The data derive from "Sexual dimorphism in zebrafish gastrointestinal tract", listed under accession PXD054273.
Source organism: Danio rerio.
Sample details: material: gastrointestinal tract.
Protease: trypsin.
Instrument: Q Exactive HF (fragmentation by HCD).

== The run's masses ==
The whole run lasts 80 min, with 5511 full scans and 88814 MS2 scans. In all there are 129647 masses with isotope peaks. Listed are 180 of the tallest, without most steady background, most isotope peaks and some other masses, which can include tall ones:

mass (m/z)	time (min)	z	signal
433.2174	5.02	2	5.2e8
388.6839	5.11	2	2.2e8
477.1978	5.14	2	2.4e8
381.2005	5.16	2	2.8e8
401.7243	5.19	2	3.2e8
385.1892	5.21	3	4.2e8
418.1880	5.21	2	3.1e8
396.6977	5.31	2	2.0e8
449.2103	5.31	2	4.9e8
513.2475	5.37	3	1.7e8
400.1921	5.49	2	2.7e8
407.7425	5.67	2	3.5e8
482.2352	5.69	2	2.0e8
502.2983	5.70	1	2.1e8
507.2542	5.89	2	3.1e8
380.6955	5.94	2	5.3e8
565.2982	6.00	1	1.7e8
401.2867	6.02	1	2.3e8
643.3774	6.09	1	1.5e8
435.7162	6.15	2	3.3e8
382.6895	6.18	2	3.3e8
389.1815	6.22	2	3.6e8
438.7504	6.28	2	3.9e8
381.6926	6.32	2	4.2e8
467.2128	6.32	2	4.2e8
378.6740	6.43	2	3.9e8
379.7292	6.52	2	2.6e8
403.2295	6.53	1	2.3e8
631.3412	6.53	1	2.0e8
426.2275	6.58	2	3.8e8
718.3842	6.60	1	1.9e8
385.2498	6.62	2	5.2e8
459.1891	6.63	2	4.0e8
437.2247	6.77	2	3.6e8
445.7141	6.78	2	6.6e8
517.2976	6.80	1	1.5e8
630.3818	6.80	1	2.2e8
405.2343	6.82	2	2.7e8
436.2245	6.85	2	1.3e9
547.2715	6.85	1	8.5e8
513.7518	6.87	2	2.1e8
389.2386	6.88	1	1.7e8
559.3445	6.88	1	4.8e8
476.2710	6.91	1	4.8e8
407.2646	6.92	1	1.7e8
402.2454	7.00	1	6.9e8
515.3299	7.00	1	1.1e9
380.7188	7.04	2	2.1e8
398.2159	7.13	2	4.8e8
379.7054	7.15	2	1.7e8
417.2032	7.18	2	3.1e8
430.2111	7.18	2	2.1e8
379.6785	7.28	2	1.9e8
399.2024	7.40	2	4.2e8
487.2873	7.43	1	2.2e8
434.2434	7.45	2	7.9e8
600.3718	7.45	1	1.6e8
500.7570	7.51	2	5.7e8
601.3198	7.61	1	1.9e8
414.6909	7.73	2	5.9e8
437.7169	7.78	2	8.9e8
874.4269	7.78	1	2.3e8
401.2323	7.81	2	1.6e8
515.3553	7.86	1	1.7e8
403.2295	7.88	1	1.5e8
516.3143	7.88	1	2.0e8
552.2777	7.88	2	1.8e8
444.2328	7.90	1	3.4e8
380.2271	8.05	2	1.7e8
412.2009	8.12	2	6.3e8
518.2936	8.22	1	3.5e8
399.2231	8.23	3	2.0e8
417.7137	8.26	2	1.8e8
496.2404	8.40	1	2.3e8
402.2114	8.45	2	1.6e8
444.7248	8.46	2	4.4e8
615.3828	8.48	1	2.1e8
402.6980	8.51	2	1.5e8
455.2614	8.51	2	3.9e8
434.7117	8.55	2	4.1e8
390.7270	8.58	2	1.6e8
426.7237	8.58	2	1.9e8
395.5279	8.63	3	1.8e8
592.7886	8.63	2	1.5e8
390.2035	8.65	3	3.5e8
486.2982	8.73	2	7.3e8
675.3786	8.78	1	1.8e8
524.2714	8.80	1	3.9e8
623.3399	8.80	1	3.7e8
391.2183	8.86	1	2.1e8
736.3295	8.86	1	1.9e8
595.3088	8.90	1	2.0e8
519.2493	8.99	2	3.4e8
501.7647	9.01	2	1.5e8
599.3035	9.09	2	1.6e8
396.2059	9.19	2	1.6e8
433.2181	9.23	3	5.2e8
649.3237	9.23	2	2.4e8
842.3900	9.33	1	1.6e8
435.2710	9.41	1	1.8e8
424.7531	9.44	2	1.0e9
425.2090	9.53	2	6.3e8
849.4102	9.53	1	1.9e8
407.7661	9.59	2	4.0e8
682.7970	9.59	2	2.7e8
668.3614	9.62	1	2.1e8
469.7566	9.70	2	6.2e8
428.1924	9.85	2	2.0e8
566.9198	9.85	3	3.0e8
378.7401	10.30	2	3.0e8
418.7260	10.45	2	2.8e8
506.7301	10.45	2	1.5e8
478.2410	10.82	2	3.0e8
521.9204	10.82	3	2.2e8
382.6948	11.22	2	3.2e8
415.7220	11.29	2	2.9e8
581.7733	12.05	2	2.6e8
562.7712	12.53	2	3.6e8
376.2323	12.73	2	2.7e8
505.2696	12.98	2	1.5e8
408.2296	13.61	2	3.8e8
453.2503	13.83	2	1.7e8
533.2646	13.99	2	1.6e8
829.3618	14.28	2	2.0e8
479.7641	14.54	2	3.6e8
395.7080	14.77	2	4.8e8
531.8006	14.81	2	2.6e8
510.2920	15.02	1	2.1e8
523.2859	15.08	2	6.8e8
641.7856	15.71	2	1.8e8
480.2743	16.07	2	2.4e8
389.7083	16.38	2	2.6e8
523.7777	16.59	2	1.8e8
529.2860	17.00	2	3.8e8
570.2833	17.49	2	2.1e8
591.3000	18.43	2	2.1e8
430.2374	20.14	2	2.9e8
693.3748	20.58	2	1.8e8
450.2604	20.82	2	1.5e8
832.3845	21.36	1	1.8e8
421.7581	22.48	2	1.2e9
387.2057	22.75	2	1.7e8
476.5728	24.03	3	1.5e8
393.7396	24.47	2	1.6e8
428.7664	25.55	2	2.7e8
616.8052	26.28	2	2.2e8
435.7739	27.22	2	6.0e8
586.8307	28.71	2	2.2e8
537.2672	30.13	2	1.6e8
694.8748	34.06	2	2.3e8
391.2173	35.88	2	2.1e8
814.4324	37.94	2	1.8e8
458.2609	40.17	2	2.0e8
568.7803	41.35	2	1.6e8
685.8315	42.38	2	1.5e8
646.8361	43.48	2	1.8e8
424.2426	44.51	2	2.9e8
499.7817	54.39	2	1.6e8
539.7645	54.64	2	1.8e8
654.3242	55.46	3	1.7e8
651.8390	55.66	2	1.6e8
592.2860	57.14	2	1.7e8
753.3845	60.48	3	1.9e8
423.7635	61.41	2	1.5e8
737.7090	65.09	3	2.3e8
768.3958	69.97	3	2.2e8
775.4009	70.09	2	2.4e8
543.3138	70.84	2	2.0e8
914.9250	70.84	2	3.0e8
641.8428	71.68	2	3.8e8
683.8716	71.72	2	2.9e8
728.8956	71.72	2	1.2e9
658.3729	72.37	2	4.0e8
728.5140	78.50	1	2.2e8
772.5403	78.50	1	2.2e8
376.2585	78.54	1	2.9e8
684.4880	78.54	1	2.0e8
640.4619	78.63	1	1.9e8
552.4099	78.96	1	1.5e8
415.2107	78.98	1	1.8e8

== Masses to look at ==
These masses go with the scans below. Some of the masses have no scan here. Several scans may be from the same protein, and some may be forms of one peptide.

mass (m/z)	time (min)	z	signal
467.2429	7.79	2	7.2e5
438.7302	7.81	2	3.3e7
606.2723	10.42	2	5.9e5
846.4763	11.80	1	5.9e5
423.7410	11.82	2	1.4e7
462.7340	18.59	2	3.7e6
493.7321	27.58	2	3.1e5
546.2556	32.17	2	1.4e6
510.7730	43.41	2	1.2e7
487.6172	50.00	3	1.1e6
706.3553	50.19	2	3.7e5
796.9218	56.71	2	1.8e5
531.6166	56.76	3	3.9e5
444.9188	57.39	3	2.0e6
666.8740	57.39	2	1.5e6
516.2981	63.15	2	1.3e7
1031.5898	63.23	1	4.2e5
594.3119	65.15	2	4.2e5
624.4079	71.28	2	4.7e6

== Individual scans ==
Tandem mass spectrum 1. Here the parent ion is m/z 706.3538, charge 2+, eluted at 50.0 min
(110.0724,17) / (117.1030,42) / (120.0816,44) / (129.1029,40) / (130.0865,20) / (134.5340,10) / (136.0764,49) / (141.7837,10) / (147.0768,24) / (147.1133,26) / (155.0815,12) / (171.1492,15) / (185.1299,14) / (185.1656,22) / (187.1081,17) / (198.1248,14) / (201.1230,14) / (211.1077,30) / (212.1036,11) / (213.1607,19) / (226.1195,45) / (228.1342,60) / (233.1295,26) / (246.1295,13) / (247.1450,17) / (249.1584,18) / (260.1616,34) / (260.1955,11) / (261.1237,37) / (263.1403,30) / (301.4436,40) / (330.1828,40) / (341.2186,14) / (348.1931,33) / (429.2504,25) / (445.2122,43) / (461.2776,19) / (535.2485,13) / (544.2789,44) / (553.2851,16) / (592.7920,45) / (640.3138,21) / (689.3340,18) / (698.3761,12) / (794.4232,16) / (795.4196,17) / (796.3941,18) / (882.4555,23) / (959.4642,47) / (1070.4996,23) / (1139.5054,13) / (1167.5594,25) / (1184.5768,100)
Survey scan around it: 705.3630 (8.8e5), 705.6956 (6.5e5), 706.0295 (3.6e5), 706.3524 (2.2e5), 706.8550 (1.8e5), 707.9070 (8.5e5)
Annotated peaks:
ion	m/z
y(1)-H2O	129.1029
y(1)-NH3	130.0865
imm Y	136.0764
y(1)	147.1133
b(2)-NH3	211.1077
b(2)	228.1342
y(4)	553.2851
y(10)²⁺	592.7920
y(5)	640.3138
y(7)	796.3941
y(8)	959.4642
y(9)-NH3	1070.4996
y(10)-NH3	1167.5594
y(10)	1184.5768
Call: VQPQYGVSGYWK
Assignment confidence: near certain, 99%
Source protein: Calcium uptake protein 2, mitochondrial (micu2, Q1LYC5)

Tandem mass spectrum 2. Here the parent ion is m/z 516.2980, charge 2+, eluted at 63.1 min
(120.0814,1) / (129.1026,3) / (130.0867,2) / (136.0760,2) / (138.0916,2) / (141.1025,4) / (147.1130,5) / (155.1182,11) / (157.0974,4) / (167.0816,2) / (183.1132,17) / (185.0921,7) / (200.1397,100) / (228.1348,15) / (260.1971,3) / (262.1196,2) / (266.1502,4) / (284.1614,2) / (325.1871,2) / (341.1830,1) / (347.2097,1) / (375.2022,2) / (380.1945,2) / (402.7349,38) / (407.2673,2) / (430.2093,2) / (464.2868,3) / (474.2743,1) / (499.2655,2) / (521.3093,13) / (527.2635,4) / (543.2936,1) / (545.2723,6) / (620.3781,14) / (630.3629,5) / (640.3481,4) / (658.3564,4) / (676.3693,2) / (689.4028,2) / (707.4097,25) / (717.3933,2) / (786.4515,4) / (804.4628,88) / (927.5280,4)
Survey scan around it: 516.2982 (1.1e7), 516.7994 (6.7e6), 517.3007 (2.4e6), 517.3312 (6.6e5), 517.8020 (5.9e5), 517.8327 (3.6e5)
Annotated peaks:
ion	m/z
imm F	120.0814
y(1)-H2O	129.1026
y(1)-NH3	130.0867
y(1)	147.1130
internal-VG	157.0974
internal-PS-H2O	167.0816
internal-PS	185.0921
a(2)	200.1397
b(2)	228.1348
y(2)	260.1971
internal-GGF	262.1196
internal-PSV-H2O	266.1502
internal-PSV	284.1614
b(3)	325.1871
internal-PSVG	341.1830
internal-GGFL	375.2022
y(8)²⁺	402.7349
y(3)	407.2673
y(4)	464.2868
y(5)	521.3093
internal-PSVGGF	545.2723
y(6)	620.3781
y(7)-H2O	689.4028
y(7)	707.4097
y(8)-H2O	786.4515
y(8)	804.4628
Call: NLPSVGGFLK
Assignment confidence: near certain, 99%
Source protein: Amine oxidase [flavin-containing] (mao, Q6NSN2)

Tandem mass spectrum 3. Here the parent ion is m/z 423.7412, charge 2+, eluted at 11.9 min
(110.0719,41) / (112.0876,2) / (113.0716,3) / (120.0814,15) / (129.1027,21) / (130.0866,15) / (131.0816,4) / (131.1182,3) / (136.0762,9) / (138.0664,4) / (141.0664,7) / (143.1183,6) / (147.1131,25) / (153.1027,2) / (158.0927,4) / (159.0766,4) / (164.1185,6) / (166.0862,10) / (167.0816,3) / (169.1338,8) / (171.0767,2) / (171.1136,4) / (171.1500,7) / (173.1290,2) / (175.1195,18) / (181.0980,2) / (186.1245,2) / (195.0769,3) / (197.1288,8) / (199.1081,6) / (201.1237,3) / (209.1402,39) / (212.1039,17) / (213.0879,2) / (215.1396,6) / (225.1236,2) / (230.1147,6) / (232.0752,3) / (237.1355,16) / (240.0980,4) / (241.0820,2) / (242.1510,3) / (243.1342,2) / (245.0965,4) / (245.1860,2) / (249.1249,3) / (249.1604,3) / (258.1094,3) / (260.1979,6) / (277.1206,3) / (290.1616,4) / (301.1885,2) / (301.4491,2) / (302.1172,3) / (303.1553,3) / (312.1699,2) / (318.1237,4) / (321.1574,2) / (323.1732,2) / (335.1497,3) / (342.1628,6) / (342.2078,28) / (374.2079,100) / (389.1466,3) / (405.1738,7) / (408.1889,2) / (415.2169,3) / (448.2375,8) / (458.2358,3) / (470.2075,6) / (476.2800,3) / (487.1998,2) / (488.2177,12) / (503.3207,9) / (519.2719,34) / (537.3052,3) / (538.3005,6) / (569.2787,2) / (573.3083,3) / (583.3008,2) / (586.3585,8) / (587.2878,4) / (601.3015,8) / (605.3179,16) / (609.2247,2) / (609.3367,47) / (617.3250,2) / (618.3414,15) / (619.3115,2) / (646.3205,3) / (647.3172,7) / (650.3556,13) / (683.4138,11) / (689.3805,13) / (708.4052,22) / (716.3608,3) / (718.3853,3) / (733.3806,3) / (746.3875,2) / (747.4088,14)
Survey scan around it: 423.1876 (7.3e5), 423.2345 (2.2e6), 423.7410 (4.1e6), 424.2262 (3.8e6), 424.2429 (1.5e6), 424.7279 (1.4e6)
Annotated peaks:
ion	m/z
y(1)-H2O	129.1027
y(1)-NH3	130.0866
y(1)	147.1131
a(2)	169.1338
b(2)	197.1288
y(4)-NH3²⁺	215.1396
y(2)	260.1979
internal-PM(ox)G	302.1172
y(7)-CH4SO²⁺	342.2078
y(7)²⁺	374.2079
internal-PM(ox)GS	389.1466
b(5)-H2O	470.2075
b(5)	488.2177
y(5)	503.3207
b(6)-H2O	569.2787
y(6)-CH4SO	586.3585
b(6)	587.2878
internal-PM(ox)GSVI	601.3015
y(6)	650.3556
y(7)-CH4SO	683.4138
y(7)	747.4088
Call: VPM(ox)GSVIK
Assignment confidence: near certain, 99%
Source protein: Amine oxidase [flavin-containing] (mao, Q6NSN2)

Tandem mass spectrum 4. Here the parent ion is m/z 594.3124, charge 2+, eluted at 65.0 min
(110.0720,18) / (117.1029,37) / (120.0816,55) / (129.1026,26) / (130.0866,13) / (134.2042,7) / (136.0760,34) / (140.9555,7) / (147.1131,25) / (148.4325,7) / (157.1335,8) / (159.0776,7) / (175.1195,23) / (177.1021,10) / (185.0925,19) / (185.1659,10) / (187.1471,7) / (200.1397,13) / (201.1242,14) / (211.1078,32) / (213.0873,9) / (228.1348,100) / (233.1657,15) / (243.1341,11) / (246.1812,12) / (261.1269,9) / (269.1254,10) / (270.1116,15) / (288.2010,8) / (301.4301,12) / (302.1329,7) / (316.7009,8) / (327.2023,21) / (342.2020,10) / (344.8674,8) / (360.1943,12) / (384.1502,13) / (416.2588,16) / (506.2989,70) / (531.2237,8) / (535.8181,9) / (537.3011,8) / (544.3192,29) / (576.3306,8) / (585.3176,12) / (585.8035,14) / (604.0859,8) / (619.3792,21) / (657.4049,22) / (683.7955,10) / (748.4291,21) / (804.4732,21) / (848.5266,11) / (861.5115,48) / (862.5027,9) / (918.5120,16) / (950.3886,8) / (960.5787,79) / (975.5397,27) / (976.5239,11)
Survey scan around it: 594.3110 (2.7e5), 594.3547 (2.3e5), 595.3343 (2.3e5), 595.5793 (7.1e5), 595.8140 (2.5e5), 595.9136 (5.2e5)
Annotated peaks:
ion	m/z
imm F	120.0816
y(1)	175.1195
a(2)	185.0925
b(2)	213.0873
internal-PGN	269.1254
b(3)	270.1116
y(2)	288.2010
b(4)	384.1502
y(3)	416.2588
b(5)	531.2237
y(4)	544.3192
prec-H2O²⁺	585.3176
prec-NH3²⁺	585.8035
y(5)	657.4049
y(6)	804.4732
y(7)	918.5120
y(8)	975.5397
Call: DPGNFLQQLR
Assignment confidence: near certain, 99%
Source protein: Prohibitin-2a isoform X1 (phb2a, A0AC58GFD7)

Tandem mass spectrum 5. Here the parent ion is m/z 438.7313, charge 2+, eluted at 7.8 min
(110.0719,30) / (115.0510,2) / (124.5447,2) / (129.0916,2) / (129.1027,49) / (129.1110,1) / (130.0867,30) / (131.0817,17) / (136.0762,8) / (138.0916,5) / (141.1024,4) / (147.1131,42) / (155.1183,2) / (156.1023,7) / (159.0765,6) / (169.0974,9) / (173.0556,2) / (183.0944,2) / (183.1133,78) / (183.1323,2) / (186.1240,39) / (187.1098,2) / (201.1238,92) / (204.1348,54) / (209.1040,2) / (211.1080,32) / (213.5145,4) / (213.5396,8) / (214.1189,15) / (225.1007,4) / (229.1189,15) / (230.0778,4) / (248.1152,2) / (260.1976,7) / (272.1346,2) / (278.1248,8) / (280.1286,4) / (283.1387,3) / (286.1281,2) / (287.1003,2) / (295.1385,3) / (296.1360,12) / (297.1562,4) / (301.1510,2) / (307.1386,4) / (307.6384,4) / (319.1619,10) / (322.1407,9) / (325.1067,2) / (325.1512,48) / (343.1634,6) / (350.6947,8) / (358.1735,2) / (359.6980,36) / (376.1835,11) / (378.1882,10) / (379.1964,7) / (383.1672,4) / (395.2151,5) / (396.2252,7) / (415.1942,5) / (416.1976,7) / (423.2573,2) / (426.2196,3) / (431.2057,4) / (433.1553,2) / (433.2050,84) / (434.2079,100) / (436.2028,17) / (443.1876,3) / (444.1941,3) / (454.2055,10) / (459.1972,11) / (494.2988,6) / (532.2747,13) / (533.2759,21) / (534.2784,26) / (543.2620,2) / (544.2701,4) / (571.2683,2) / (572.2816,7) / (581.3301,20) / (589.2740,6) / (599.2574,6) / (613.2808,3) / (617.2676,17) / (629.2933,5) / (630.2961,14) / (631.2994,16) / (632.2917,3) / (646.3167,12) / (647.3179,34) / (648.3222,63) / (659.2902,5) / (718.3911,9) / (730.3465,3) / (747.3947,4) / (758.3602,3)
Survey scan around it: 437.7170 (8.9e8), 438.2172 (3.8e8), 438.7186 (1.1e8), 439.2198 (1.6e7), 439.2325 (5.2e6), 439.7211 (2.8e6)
Annotated peaks:
ion	m/z
imm H	110.0719
y(1)-H2O	129.1027
y(1)-NH3	130.0867
a(2)	131.0817
imm Y	136.0762
y(1)	147.1131
b(2)	159.0765
y(2)	260.1976
b(3)-H2O	278.1248
b(3)	296.1360
internal-SAY	322.1407
y(6)-H2O²⁺	350.6947
y(6)²⁺	359.6980
b(4)	383.1672
y(7)²⁺	395.2151
y(3)	423.2573
b(5)	454.2055
internal-HSAY	459.1972
y(4)	494.2988
y(5)	581.3301
a(6)	589.2740
b(6)-H2O	599.2574
b(6)	617.2676
y(6)	718.3911
b(7)	730.3465
Call: SAHSAYLK
Assignment confidence: near certain, 99%
Source protein: 4-trimethylaminobutyraldehyde dehydrogenase A (aldh9a1a, Q7ZVB2)
Probably mixed in: EVNVGGDGK, 2+, precursor 437.72. Ions: y(2) 204.1348, b(2) 229.1189, y(3) 319.1619, b(3) 343.1634, y(4) 376.1835, y(5) 433.2050, y(6) 532.2747, y(7) 646.3167

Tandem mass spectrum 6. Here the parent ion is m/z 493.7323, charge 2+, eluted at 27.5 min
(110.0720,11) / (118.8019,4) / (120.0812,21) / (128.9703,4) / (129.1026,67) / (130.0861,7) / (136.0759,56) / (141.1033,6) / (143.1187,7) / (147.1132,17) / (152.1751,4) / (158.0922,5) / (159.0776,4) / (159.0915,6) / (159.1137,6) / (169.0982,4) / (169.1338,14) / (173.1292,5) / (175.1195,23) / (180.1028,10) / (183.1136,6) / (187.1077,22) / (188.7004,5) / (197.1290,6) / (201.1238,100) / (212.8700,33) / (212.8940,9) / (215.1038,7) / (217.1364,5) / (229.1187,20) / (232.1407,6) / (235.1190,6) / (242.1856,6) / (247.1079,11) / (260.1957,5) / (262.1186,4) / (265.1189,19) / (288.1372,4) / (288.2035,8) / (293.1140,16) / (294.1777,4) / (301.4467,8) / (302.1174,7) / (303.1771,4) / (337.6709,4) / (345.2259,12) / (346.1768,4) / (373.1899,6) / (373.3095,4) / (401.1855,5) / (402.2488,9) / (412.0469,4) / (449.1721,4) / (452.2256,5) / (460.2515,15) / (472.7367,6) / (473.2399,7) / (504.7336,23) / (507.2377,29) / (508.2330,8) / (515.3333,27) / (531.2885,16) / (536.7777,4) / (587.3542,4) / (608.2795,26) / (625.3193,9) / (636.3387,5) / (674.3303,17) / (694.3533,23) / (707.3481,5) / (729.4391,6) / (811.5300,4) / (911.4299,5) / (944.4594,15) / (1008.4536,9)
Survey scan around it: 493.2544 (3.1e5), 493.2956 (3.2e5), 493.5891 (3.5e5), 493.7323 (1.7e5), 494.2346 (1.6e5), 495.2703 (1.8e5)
Annotated peaks:
ion	m/z
imm Y	136.0759
y(1)-NH3	158.0922
y(1)	175.1195
y(2)	232.1407
a(2)	265.1189
b(2)	293.1140
y(3)	345.2259
y(4)	460.2515
y(5)	531.2885
y(6)	694.3533
Call: EYYADLGR
Assignment confidence: near certain, 99%
Source protein: F-box only protein 3 (fbxo3, F1R287)

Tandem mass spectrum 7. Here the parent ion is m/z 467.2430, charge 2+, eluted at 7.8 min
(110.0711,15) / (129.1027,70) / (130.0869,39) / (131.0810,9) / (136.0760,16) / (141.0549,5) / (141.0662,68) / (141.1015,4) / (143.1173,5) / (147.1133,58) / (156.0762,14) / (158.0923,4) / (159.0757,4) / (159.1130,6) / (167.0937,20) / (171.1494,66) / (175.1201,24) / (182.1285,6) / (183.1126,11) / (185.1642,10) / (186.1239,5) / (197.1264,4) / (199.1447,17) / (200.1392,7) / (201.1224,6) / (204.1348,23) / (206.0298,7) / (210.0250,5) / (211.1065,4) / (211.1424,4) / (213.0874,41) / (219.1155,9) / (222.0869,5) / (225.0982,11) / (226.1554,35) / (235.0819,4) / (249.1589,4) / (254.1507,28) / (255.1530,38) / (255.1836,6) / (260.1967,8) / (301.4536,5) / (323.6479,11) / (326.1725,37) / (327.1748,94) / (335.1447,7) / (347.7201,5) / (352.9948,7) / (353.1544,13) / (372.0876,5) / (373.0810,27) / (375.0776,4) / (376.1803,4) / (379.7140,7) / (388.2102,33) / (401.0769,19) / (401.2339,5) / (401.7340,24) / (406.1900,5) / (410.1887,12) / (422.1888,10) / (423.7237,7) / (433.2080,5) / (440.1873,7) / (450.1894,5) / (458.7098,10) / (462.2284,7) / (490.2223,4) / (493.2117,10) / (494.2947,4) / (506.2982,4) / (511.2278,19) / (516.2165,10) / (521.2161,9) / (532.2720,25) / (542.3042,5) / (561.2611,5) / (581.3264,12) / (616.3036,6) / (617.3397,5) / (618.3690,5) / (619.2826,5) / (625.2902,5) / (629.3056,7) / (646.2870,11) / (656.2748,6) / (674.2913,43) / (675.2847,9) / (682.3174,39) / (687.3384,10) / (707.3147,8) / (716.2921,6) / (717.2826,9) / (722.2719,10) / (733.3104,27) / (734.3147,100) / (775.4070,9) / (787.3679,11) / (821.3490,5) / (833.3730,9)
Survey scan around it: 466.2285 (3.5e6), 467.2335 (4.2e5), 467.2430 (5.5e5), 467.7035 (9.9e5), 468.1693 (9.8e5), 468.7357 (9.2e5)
Compared with scan 5, the neutral mass is about 57.02 Da heavier. The peaks in common include scan 5's b(2), y(1), y(2), y(4) and y(5). Shifted by that mass: scan 5's b(3) to 353.1544, b(4) to 440.1873, b(5) to 511.2278, b(6) to 674.2913, b(7) to 787.3679.
Annotated peaks:
ion	m/z
imm H	110.0711
y(1)-H2O	129.1027
y(1)-NH3	130.0869
a(2)	131.0810
imm Y	136.0760
b(2)-H2O	141.0662
y(1)	147.1133
b(2)	159.0757
y(2)	260.1967
b(3)-H2O	335.1447
b(3)	353.1544
y(6)²⁺	388.2102
y(7)²⁺	423.7237
b(4)	440.1873
b(5)-H2O	493.2117
y(4)	494.2947
b(5)	511.2278
internal-H(cam)SAY	516.2165
y(5)	581.3264
b(6)-H2O	656.2748
b(6)	674.2913
y(6)	775.4070
b(7)	787.3679
Call: SAH(cam)SAYLK
Assignment confidence: very likely, 90%
Source protein: 4-trimethylaminobutyraldehyde dehydrogenase A (aldh9a1a, Q7ZVB2)

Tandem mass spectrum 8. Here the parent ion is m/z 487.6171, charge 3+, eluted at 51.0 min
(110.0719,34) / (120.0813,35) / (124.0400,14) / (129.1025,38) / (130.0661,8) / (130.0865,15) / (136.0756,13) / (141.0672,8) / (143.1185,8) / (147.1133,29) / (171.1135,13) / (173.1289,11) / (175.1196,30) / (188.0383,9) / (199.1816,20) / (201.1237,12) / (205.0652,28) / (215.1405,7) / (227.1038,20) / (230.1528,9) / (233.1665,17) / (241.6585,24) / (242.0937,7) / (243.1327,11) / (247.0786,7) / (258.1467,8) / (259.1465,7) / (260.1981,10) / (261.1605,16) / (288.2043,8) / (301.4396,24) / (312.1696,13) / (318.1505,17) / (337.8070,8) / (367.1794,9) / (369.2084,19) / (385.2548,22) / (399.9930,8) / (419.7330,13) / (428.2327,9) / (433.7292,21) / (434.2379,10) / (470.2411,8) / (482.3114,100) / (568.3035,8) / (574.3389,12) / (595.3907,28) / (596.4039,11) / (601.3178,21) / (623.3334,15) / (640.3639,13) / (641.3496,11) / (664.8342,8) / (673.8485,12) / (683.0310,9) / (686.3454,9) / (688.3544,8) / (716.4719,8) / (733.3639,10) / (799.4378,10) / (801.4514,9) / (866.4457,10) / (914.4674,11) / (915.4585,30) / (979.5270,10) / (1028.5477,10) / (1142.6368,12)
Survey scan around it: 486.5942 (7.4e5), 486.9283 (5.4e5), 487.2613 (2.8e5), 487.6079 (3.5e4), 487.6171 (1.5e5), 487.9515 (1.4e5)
Annotated peaks:
ion	m/z
imm H	110.0719
imm F	120.0813
y(1)	175.1196
y(4)²⁺	241.6585
y(2)	288.2043
b(5)-NH3²⁺	312.1696
b(6)²⁺	369.2084
y(3)	385.2548
b(7)²⁺	433.7292
y(4)	482.3114
y(5)	595.3907
y(10)-H2O²⁺	601.3178
b(5)-NH3	623.3334
b(5)	640.3639
b(7)	866.4457
b(8)	979.5270
Call: KIHFNPELPPLR
Assignment confidence: near certain, 99%
Source protein: Amine oxidase [flavin-containing] (mao, Q6NSN2)

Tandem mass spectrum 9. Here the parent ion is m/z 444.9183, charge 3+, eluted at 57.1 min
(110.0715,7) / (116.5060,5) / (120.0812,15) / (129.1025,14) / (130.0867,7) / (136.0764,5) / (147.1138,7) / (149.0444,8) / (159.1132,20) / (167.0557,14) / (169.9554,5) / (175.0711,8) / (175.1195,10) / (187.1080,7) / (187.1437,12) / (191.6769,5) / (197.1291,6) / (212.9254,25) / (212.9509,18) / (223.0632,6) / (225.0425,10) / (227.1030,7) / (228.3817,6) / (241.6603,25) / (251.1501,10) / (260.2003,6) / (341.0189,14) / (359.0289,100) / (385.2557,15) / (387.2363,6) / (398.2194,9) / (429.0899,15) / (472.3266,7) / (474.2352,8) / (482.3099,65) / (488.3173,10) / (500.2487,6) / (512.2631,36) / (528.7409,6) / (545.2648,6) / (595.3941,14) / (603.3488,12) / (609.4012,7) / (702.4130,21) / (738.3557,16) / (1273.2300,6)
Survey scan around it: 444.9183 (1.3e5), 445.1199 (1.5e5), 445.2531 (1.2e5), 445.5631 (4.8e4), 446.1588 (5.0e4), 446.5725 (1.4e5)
Compared with scan 8, the neutral mass is about 128.10 Da lighter. The peaks in common include scan 8's y(1), y(3), y(4), y(4)²⁺ and y(5). Shifted by that mass: scan 8's b(5) to 512.2631 (b(4) here), b(7) to 738.3557 (b(6) here).
Annotated peaks:
ion	m/z
imm H	110.0715
imm F	120.0812
y(1)	175.1195
y(4)²⁺	241.6603
b(2)	251.1501
y(3)	385.2557
b(3)	398.2194
y(4)	482.3099
b(4)	512.2631
y(5)	595.3941
b(6)	738.3557
Call: IHFNPELPPLR
Assignment confidence: near certain, 99%
Source protein: Amine oxidase [flavin-containing] (mao, Q6NSN2)

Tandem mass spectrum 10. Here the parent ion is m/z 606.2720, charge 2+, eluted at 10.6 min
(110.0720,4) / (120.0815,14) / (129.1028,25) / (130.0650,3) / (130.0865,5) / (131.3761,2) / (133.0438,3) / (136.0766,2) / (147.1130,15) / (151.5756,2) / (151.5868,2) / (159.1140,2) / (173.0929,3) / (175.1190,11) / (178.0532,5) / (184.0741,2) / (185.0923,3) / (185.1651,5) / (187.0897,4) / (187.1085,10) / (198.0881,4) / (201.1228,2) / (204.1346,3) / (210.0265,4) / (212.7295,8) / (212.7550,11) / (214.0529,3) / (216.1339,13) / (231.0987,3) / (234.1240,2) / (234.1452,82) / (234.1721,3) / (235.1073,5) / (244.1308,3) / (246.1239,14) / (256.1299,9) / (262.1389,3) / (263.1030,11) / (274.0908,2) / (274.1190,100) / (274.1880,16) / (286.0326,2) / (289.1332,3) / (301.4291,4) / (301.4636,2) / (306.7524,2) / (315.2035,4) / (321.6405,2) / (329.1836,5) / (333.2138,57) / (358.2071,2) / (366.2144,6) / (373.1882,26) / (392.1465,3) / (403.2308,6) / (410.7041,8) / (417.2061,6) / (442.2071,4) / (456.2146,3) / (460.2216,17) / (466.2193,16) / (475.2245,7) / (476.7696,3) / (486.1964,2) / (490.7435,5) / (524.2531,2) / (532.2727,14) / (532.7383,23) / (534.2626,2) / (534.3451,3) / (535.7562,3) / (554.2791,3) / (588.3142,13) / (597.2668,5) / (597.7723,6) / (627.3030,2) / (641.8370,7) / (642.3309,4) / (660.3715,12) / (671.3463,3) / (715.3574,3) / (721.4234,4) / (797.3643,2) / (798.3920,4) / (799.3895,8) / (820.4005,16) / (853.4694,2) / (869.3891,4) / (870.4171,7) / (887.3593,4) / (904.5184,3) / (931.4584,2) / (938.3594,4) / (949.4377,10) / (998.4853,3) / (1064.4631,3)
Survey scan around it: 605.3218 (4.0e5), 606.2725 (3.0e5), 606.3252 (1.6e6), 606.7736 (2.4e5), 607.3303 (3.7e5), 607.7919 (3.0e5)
Annotated peaks:
ion	m/z
imm F	120.0815
imm C(cam)	133.0438
y(1)	175.1190
a(2)	235.1073
b(2)	263.1030
y(2)	274.1880
b(3)	392.1465
y(3)	403.2308
y(6)²⁺	410.7041
y(7)-H2O²⁺	466.2193
y(7)²⁺	475.2245
y(4)	532.2727
y(8)²⁺	532.7383
prec-H2O²⁺	597.2668
prec-H2O²⁺ 13C	597.7723
y(5)	660.3715
y(6)	820.4005
b(7)	938.3594
y(7)	949.4377
y(8)	1064.4631
Call: FDEC(cam)KEEVR
Assignment confidence: near certain, 99%
Source protein: Ran-specific GTPase-activating protein (ranbp1, Q6NWK3)

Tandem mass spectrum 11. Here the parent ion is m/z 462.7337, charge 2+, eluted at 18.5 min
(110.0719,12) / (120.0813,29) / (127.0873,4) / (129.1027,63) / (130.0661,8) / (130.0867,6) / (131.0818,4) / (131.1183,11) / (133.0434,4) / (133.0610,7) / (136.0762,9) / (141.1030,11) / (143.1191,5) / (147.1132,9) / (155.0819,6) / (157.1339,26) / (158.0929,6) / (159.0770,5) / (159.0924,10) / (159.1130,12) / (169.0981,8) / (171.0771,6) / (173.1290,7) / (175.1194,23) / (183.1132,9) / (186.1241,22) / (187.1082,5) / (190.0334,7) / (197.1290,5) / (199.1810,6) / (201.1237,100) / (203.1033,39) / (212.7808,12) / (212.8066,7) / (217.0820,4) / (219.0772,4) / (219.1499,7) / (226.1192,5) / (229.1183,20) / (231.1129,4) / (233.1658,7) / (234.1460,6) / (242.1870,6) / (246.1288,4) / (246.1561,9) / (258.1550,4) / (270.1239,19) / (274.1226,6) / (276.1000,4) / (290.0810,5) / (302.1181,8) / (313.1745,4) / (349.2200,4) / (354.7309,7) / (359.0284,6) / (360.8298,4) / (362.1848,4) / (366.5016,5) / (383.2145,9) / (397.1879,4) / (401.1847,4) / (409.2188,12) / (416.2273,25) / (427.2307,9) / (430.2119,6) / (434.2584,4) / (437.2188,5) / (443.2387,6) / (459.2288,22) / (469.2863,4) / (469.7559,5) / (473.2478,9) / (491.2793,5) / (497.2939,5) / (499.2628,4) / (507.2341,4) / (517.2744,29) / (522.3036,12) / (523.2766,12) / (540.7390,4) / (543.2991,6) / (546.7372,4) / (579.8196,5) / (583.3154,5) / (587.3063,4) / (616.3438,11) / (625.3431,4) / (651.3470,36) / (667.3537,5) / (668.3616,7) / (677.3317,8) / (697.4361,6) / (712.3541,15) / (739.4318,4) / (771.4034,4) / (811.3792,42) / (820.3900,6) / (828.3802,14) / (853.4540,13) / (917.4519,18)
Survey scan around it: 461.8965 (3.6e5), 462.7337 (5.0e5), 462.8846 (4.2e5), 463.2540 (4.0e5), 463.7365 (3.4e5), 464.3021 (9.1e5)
Annotated peaks:
ion	m/z
imm C(cam)	133.0434
imm Y	136.0762
y(1)-NH3	158.0929
y(1)	175.1194
a(2)	246.1288
y(2)	246.1561
b(2)	274.1226
y(6)-H2O²⁺	397.1879
y(3)	409.2188
y(4)	522.3036
y(5)	651.3470
y(6)	811.3792
Call: IC(cam)EIYAR
Assignment confidence: near certain, 99%
Source protein: Amine oxidase [flavin-containing] (mao, Q6NSN2)

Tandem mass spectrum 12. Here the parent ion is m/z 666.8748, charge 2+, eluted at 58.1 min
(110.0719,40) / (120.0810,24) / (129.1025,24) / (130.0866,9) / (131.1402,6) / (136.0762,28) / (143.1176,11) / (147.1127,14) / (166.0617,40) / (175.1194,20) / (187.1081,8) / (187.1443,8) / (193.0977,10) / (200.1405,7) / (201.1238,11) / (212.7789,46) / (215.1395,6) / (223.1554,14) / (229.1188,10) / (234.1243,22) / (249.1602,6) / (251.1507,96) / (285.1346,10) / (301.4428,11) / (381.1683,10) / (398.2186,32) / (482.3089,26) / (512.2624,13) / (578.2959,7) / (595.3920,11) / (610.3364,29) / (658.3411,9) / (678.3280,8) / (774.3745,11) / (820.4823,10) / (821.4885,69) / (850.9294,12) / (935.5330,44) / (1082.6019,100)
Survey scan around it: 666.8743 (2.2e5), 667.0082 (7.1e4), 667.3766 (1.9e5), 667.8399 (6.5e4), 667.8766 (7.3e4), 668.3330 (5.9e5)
Same neutral mass as scan 9, in a different charge state. The peaks in common include that scan's b(2), b(3), b(4), y(1), y(4) and y(5).
Annotated peaks:
ion	m/z
imm H	110.0719
imm F	120.0810
y(1)	175.1194
a(2)	223.1554
b(2)	251.1507
internal-HF	285.1346
b(3)	398.2186
y(4)	482.3089
b(4)	512.2624
y(5)	595.3920
y(10)²⁺	610.3364
y(7)	821.4885
y(8)	935.5330
y(9)	1082.6019
Call: IHFNPELPPLR
Assignment confidence: near certain, 99%
Source protein: Amine oxidase [flavin-containing] (mao, Q6NSN2)

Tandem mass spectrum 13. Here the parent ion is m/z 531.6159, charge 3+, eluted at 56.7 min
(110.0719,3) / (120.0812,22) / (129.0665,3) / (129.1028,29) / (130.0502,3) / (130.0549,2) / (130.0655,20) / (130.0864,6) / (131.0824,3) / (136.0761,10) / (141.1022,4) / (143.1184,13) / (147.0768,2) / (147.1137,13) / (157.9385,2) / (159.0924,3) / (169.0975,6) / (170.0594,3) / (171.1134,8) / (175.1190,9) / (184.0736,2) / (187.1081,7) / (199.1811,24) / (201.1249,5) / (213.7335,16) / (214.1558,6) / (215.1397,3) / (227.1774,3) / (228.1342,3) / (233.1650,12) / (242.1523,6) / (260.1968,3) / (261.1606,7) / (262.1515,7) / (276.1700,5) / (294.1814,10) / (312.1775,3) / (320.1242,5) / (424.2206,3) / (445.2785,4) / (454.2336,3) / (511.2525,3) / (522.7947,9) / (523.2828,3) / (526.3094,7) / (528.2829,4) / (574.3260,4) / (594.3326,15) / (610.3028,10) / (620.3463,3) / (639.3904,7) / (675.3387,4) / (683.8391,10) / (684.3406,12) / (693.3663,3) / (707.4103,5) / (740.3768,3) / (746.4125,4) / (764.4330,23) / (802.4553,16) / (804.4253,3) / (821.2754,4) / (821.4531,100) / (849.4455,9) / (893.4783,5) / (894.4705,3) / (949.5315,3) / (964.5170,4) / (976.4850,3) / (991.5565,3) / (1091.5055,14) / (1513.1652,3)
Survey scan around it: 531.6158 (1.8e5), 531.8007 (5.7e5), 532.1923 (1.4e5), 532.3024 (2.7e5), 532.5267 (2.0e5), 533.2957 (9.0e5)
Annotated peaks:
ion	m/z
imm F	120.0812
y(1)-H2O	129.1028
y(1)-NH3	130.0864
y(1)	147.1137
a(2)	199.1811
b(2)	227.1774
y(2)	260.1968
y(4)	445.2785
y(5)	574.3260
y(10)²⁺	610.3028
y(11)²⁺	683.8391
y(11)²⁺ 13C	684.3406
y(12)²⁺	740.3768
y(8)	976.4850
y(9)	1091.5055
Call: IIFKDC(cam)ELENAIK
Assignment confidence: very likely, 95%
Source protein: 4-trimethylaminobutyraldehyde dehydrogenase A (aldh9a1a, Q7ZVB2)

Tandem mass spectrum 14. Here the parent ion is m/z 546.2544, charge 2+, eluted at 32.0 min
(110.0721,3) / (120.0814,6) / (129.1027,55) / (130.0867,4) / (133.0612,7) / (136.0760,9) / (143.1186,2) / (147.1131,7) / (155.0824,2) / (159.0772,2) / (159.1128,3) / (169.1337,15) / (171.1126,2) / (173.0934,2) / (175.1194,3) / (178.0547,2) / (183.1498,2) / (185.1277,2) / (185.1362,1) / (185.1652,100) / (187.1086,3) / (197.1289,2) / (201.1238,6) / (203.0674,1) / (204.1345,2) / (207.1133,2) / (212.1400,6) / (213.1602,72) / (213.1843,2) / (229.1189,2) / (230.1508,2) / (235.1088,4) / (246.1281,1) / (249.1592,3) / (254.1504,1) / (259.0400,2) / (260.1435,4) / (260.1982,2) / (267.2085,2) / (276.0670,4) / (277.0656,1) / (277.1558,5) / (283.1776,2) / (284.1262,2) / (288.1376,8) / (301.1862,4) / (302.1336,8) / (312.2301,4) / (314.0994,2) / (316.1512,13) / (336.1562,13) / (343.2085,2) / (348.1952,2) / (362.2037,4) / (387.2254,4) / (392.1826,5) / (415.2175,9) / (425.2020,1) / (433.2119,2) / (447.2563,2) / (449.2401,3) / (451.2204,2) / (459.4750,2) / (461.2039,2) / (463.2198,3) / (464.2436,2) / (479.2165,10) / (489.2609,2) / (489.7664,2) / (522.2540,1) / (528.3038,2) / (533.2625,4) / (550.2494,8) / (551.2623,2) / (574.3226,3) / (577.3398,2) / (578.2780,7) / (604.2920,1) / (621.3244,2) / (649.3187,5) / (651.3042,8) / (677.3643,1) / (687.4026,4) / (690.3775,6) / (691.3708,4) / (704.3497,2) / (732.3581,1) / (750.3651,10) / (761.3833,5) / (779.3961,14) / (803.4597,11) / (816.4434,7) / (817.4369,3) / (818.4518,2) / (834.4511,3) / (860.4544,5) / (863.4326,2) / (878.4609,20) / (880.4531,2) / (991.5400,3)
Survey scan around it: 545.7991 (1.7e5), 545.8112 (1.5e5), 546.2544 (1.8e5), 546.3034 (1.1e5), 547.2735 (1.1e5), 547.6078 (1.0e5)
Against scan 13, this peptide measures about 501.33 Da lighter. Shared peaks include scan 13's y(1), y(2) and y(5).
Annotated peaks:
ion	m/z
y(1)-H2O	129.1027
y(1)-NH3	130.0867
y(1)	147.1131
y(2)	260.1982
b(2)	276.0670
y(5)	574.3226
y(6)	687.4026
y(7)	816.4434
Call: DC(cam)ELENAIK
Assignment confidence: very likely, 90%
Source protein: 4-trimethylaminobutyraldehyde dehydrogenase A (aldh9a1a, Q7ZVB2)

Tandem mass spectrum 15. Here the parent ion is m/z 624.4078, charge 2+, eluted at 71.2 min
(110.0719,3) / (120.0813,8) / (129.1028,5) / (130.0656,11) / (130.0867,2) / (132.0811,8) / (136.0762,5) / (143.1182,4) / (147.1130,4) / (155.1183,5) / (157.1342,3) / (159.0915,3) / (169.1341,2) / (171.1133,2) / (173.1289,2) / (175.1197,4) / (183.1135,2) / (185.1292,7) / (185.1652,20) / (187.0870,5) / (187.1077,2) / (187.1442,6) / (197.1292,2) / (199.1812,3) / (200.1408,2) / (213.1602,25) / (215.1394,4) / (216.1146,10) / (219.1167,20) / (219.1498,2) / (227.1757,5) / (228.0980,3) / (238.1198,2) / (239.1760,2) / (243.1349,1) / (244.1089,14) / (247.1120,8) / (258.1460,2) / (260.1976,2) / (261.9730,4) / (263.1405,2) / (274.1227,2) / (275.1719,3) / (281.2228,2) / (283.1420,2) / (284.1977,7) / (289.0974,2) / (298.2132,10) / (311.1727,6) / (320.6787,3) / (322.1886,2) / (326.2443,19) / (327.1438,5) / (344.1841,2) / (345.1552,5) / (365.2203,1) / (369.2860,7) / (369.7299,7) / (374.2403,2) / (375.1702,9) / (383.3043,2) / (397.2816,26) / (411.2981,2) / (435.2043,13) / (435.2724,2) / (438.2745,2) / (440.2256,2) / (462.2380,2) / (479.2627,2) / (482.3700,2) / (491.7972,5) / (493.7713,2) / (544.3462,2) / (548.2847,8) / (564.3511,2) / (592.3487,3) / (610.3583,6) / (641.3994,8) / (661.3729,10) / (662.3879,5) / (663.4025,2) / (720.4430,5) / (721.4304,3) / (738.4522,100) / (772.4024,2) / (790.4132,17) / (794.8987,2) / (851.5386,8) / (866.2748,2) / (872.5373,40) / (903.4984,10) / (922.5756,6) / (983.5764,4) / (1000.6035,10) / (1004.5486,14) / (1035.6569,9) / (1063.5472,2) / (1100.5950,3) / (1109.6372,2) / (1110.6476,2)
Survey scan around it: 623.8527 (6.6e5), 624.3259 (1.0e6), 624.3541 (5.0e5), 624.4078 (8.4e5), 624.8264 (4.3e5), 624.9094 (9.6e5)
Annotated peaks:
ion	m/z
y(1)-H2O	129.1028
y(1)-NH3	130.0867
y(1)	147.1130
a(2)	185.1652
b(2)	213.1602
y(2)	260.1976
internal-ILA	298.2132
b(3)	326.2443
internal-IPPG	365.2203
a(4)	369.2860
y(7)²⁺	369.7299
y(3)	374.2403
b(4)	397.2816
internal-ILAI	411.2981
internal-PPGLN	479.2627
y(5)	544.3462
internal-PPGLNL	592.3487
y(6)	641.3994
y(7)-NH3	721.4304
y(7)	738.4522
y(8)	851.5386
y(9)	922.5756
y(10)	1035.6569
Call: VILAIPPGLNLK
Assignment confidence: near certain, 99%
Source protein: Amine oxidase [flavin-containing] (mao, Q6NSN2)

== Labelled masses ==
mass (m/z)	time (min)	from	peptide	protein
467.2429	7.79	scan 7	SAH(cam)SAYLK	aldh9a1a
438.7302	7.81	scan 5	SAHSAYLK	aldh9a1a
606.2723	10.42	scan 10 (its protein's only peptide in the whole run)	FDEC(cam)KEEVR	ranbp1 (rests on one peptide)
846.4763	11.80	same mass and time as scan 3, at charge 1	VPM(ox)GSVIK	mao
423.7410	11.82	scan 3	VPM(ox)GSVIK	mao
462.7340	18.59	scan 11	IC(cam)EIYAR	mao
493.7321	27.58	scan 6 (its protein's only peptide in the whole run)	EYYADLGR	fbxo3 (rests on one peptide)
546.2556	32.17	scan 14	DC(cam)ELENAIK	aldh9a1a
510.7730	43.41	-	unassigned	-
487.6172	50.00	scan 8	KIHFNPELPPLR	mao
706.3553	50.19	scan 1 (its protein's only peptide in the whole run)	VQPQYGVSGYWK	micu2 (rests on one peptide)
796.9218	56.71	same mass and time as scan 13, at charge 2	IIFKDC(cam)ELENAIK	aldh9a1a
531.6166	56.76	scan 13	IIFKDC(cam)ELENAIK	aldh9a1a
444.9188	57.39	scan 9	IHFNPELPPLR	mao
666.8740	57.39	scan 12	IHFNPELPPLR	mao
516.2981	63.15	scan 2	NLPSVGGFLK	mao
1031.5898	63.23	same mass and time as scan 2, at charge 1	NLPSVGGFLK	mao
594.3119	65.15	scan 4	DPGNFLQQLR	phb2a
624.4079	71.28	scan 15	VILAIPPGLNLK	mao

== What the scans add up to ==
- Scans 2, 3, 8, 9, 11, 12 and 15: 6 peptides of Amine oxidase [flavin-containing] (mao, Q6NSN2). These scans cover residues 261-283, 290-297, 365-371 and 486-495 of its 522 residues.
- Scans 5, 7, 13 and 14: 3 peptides of 4-trimethylaminobutyraldehyde dehydrogenase A (aldh9a1a, Q7ZVB2). These scans cover residues 71-78 and 276-288 of its 508 residues.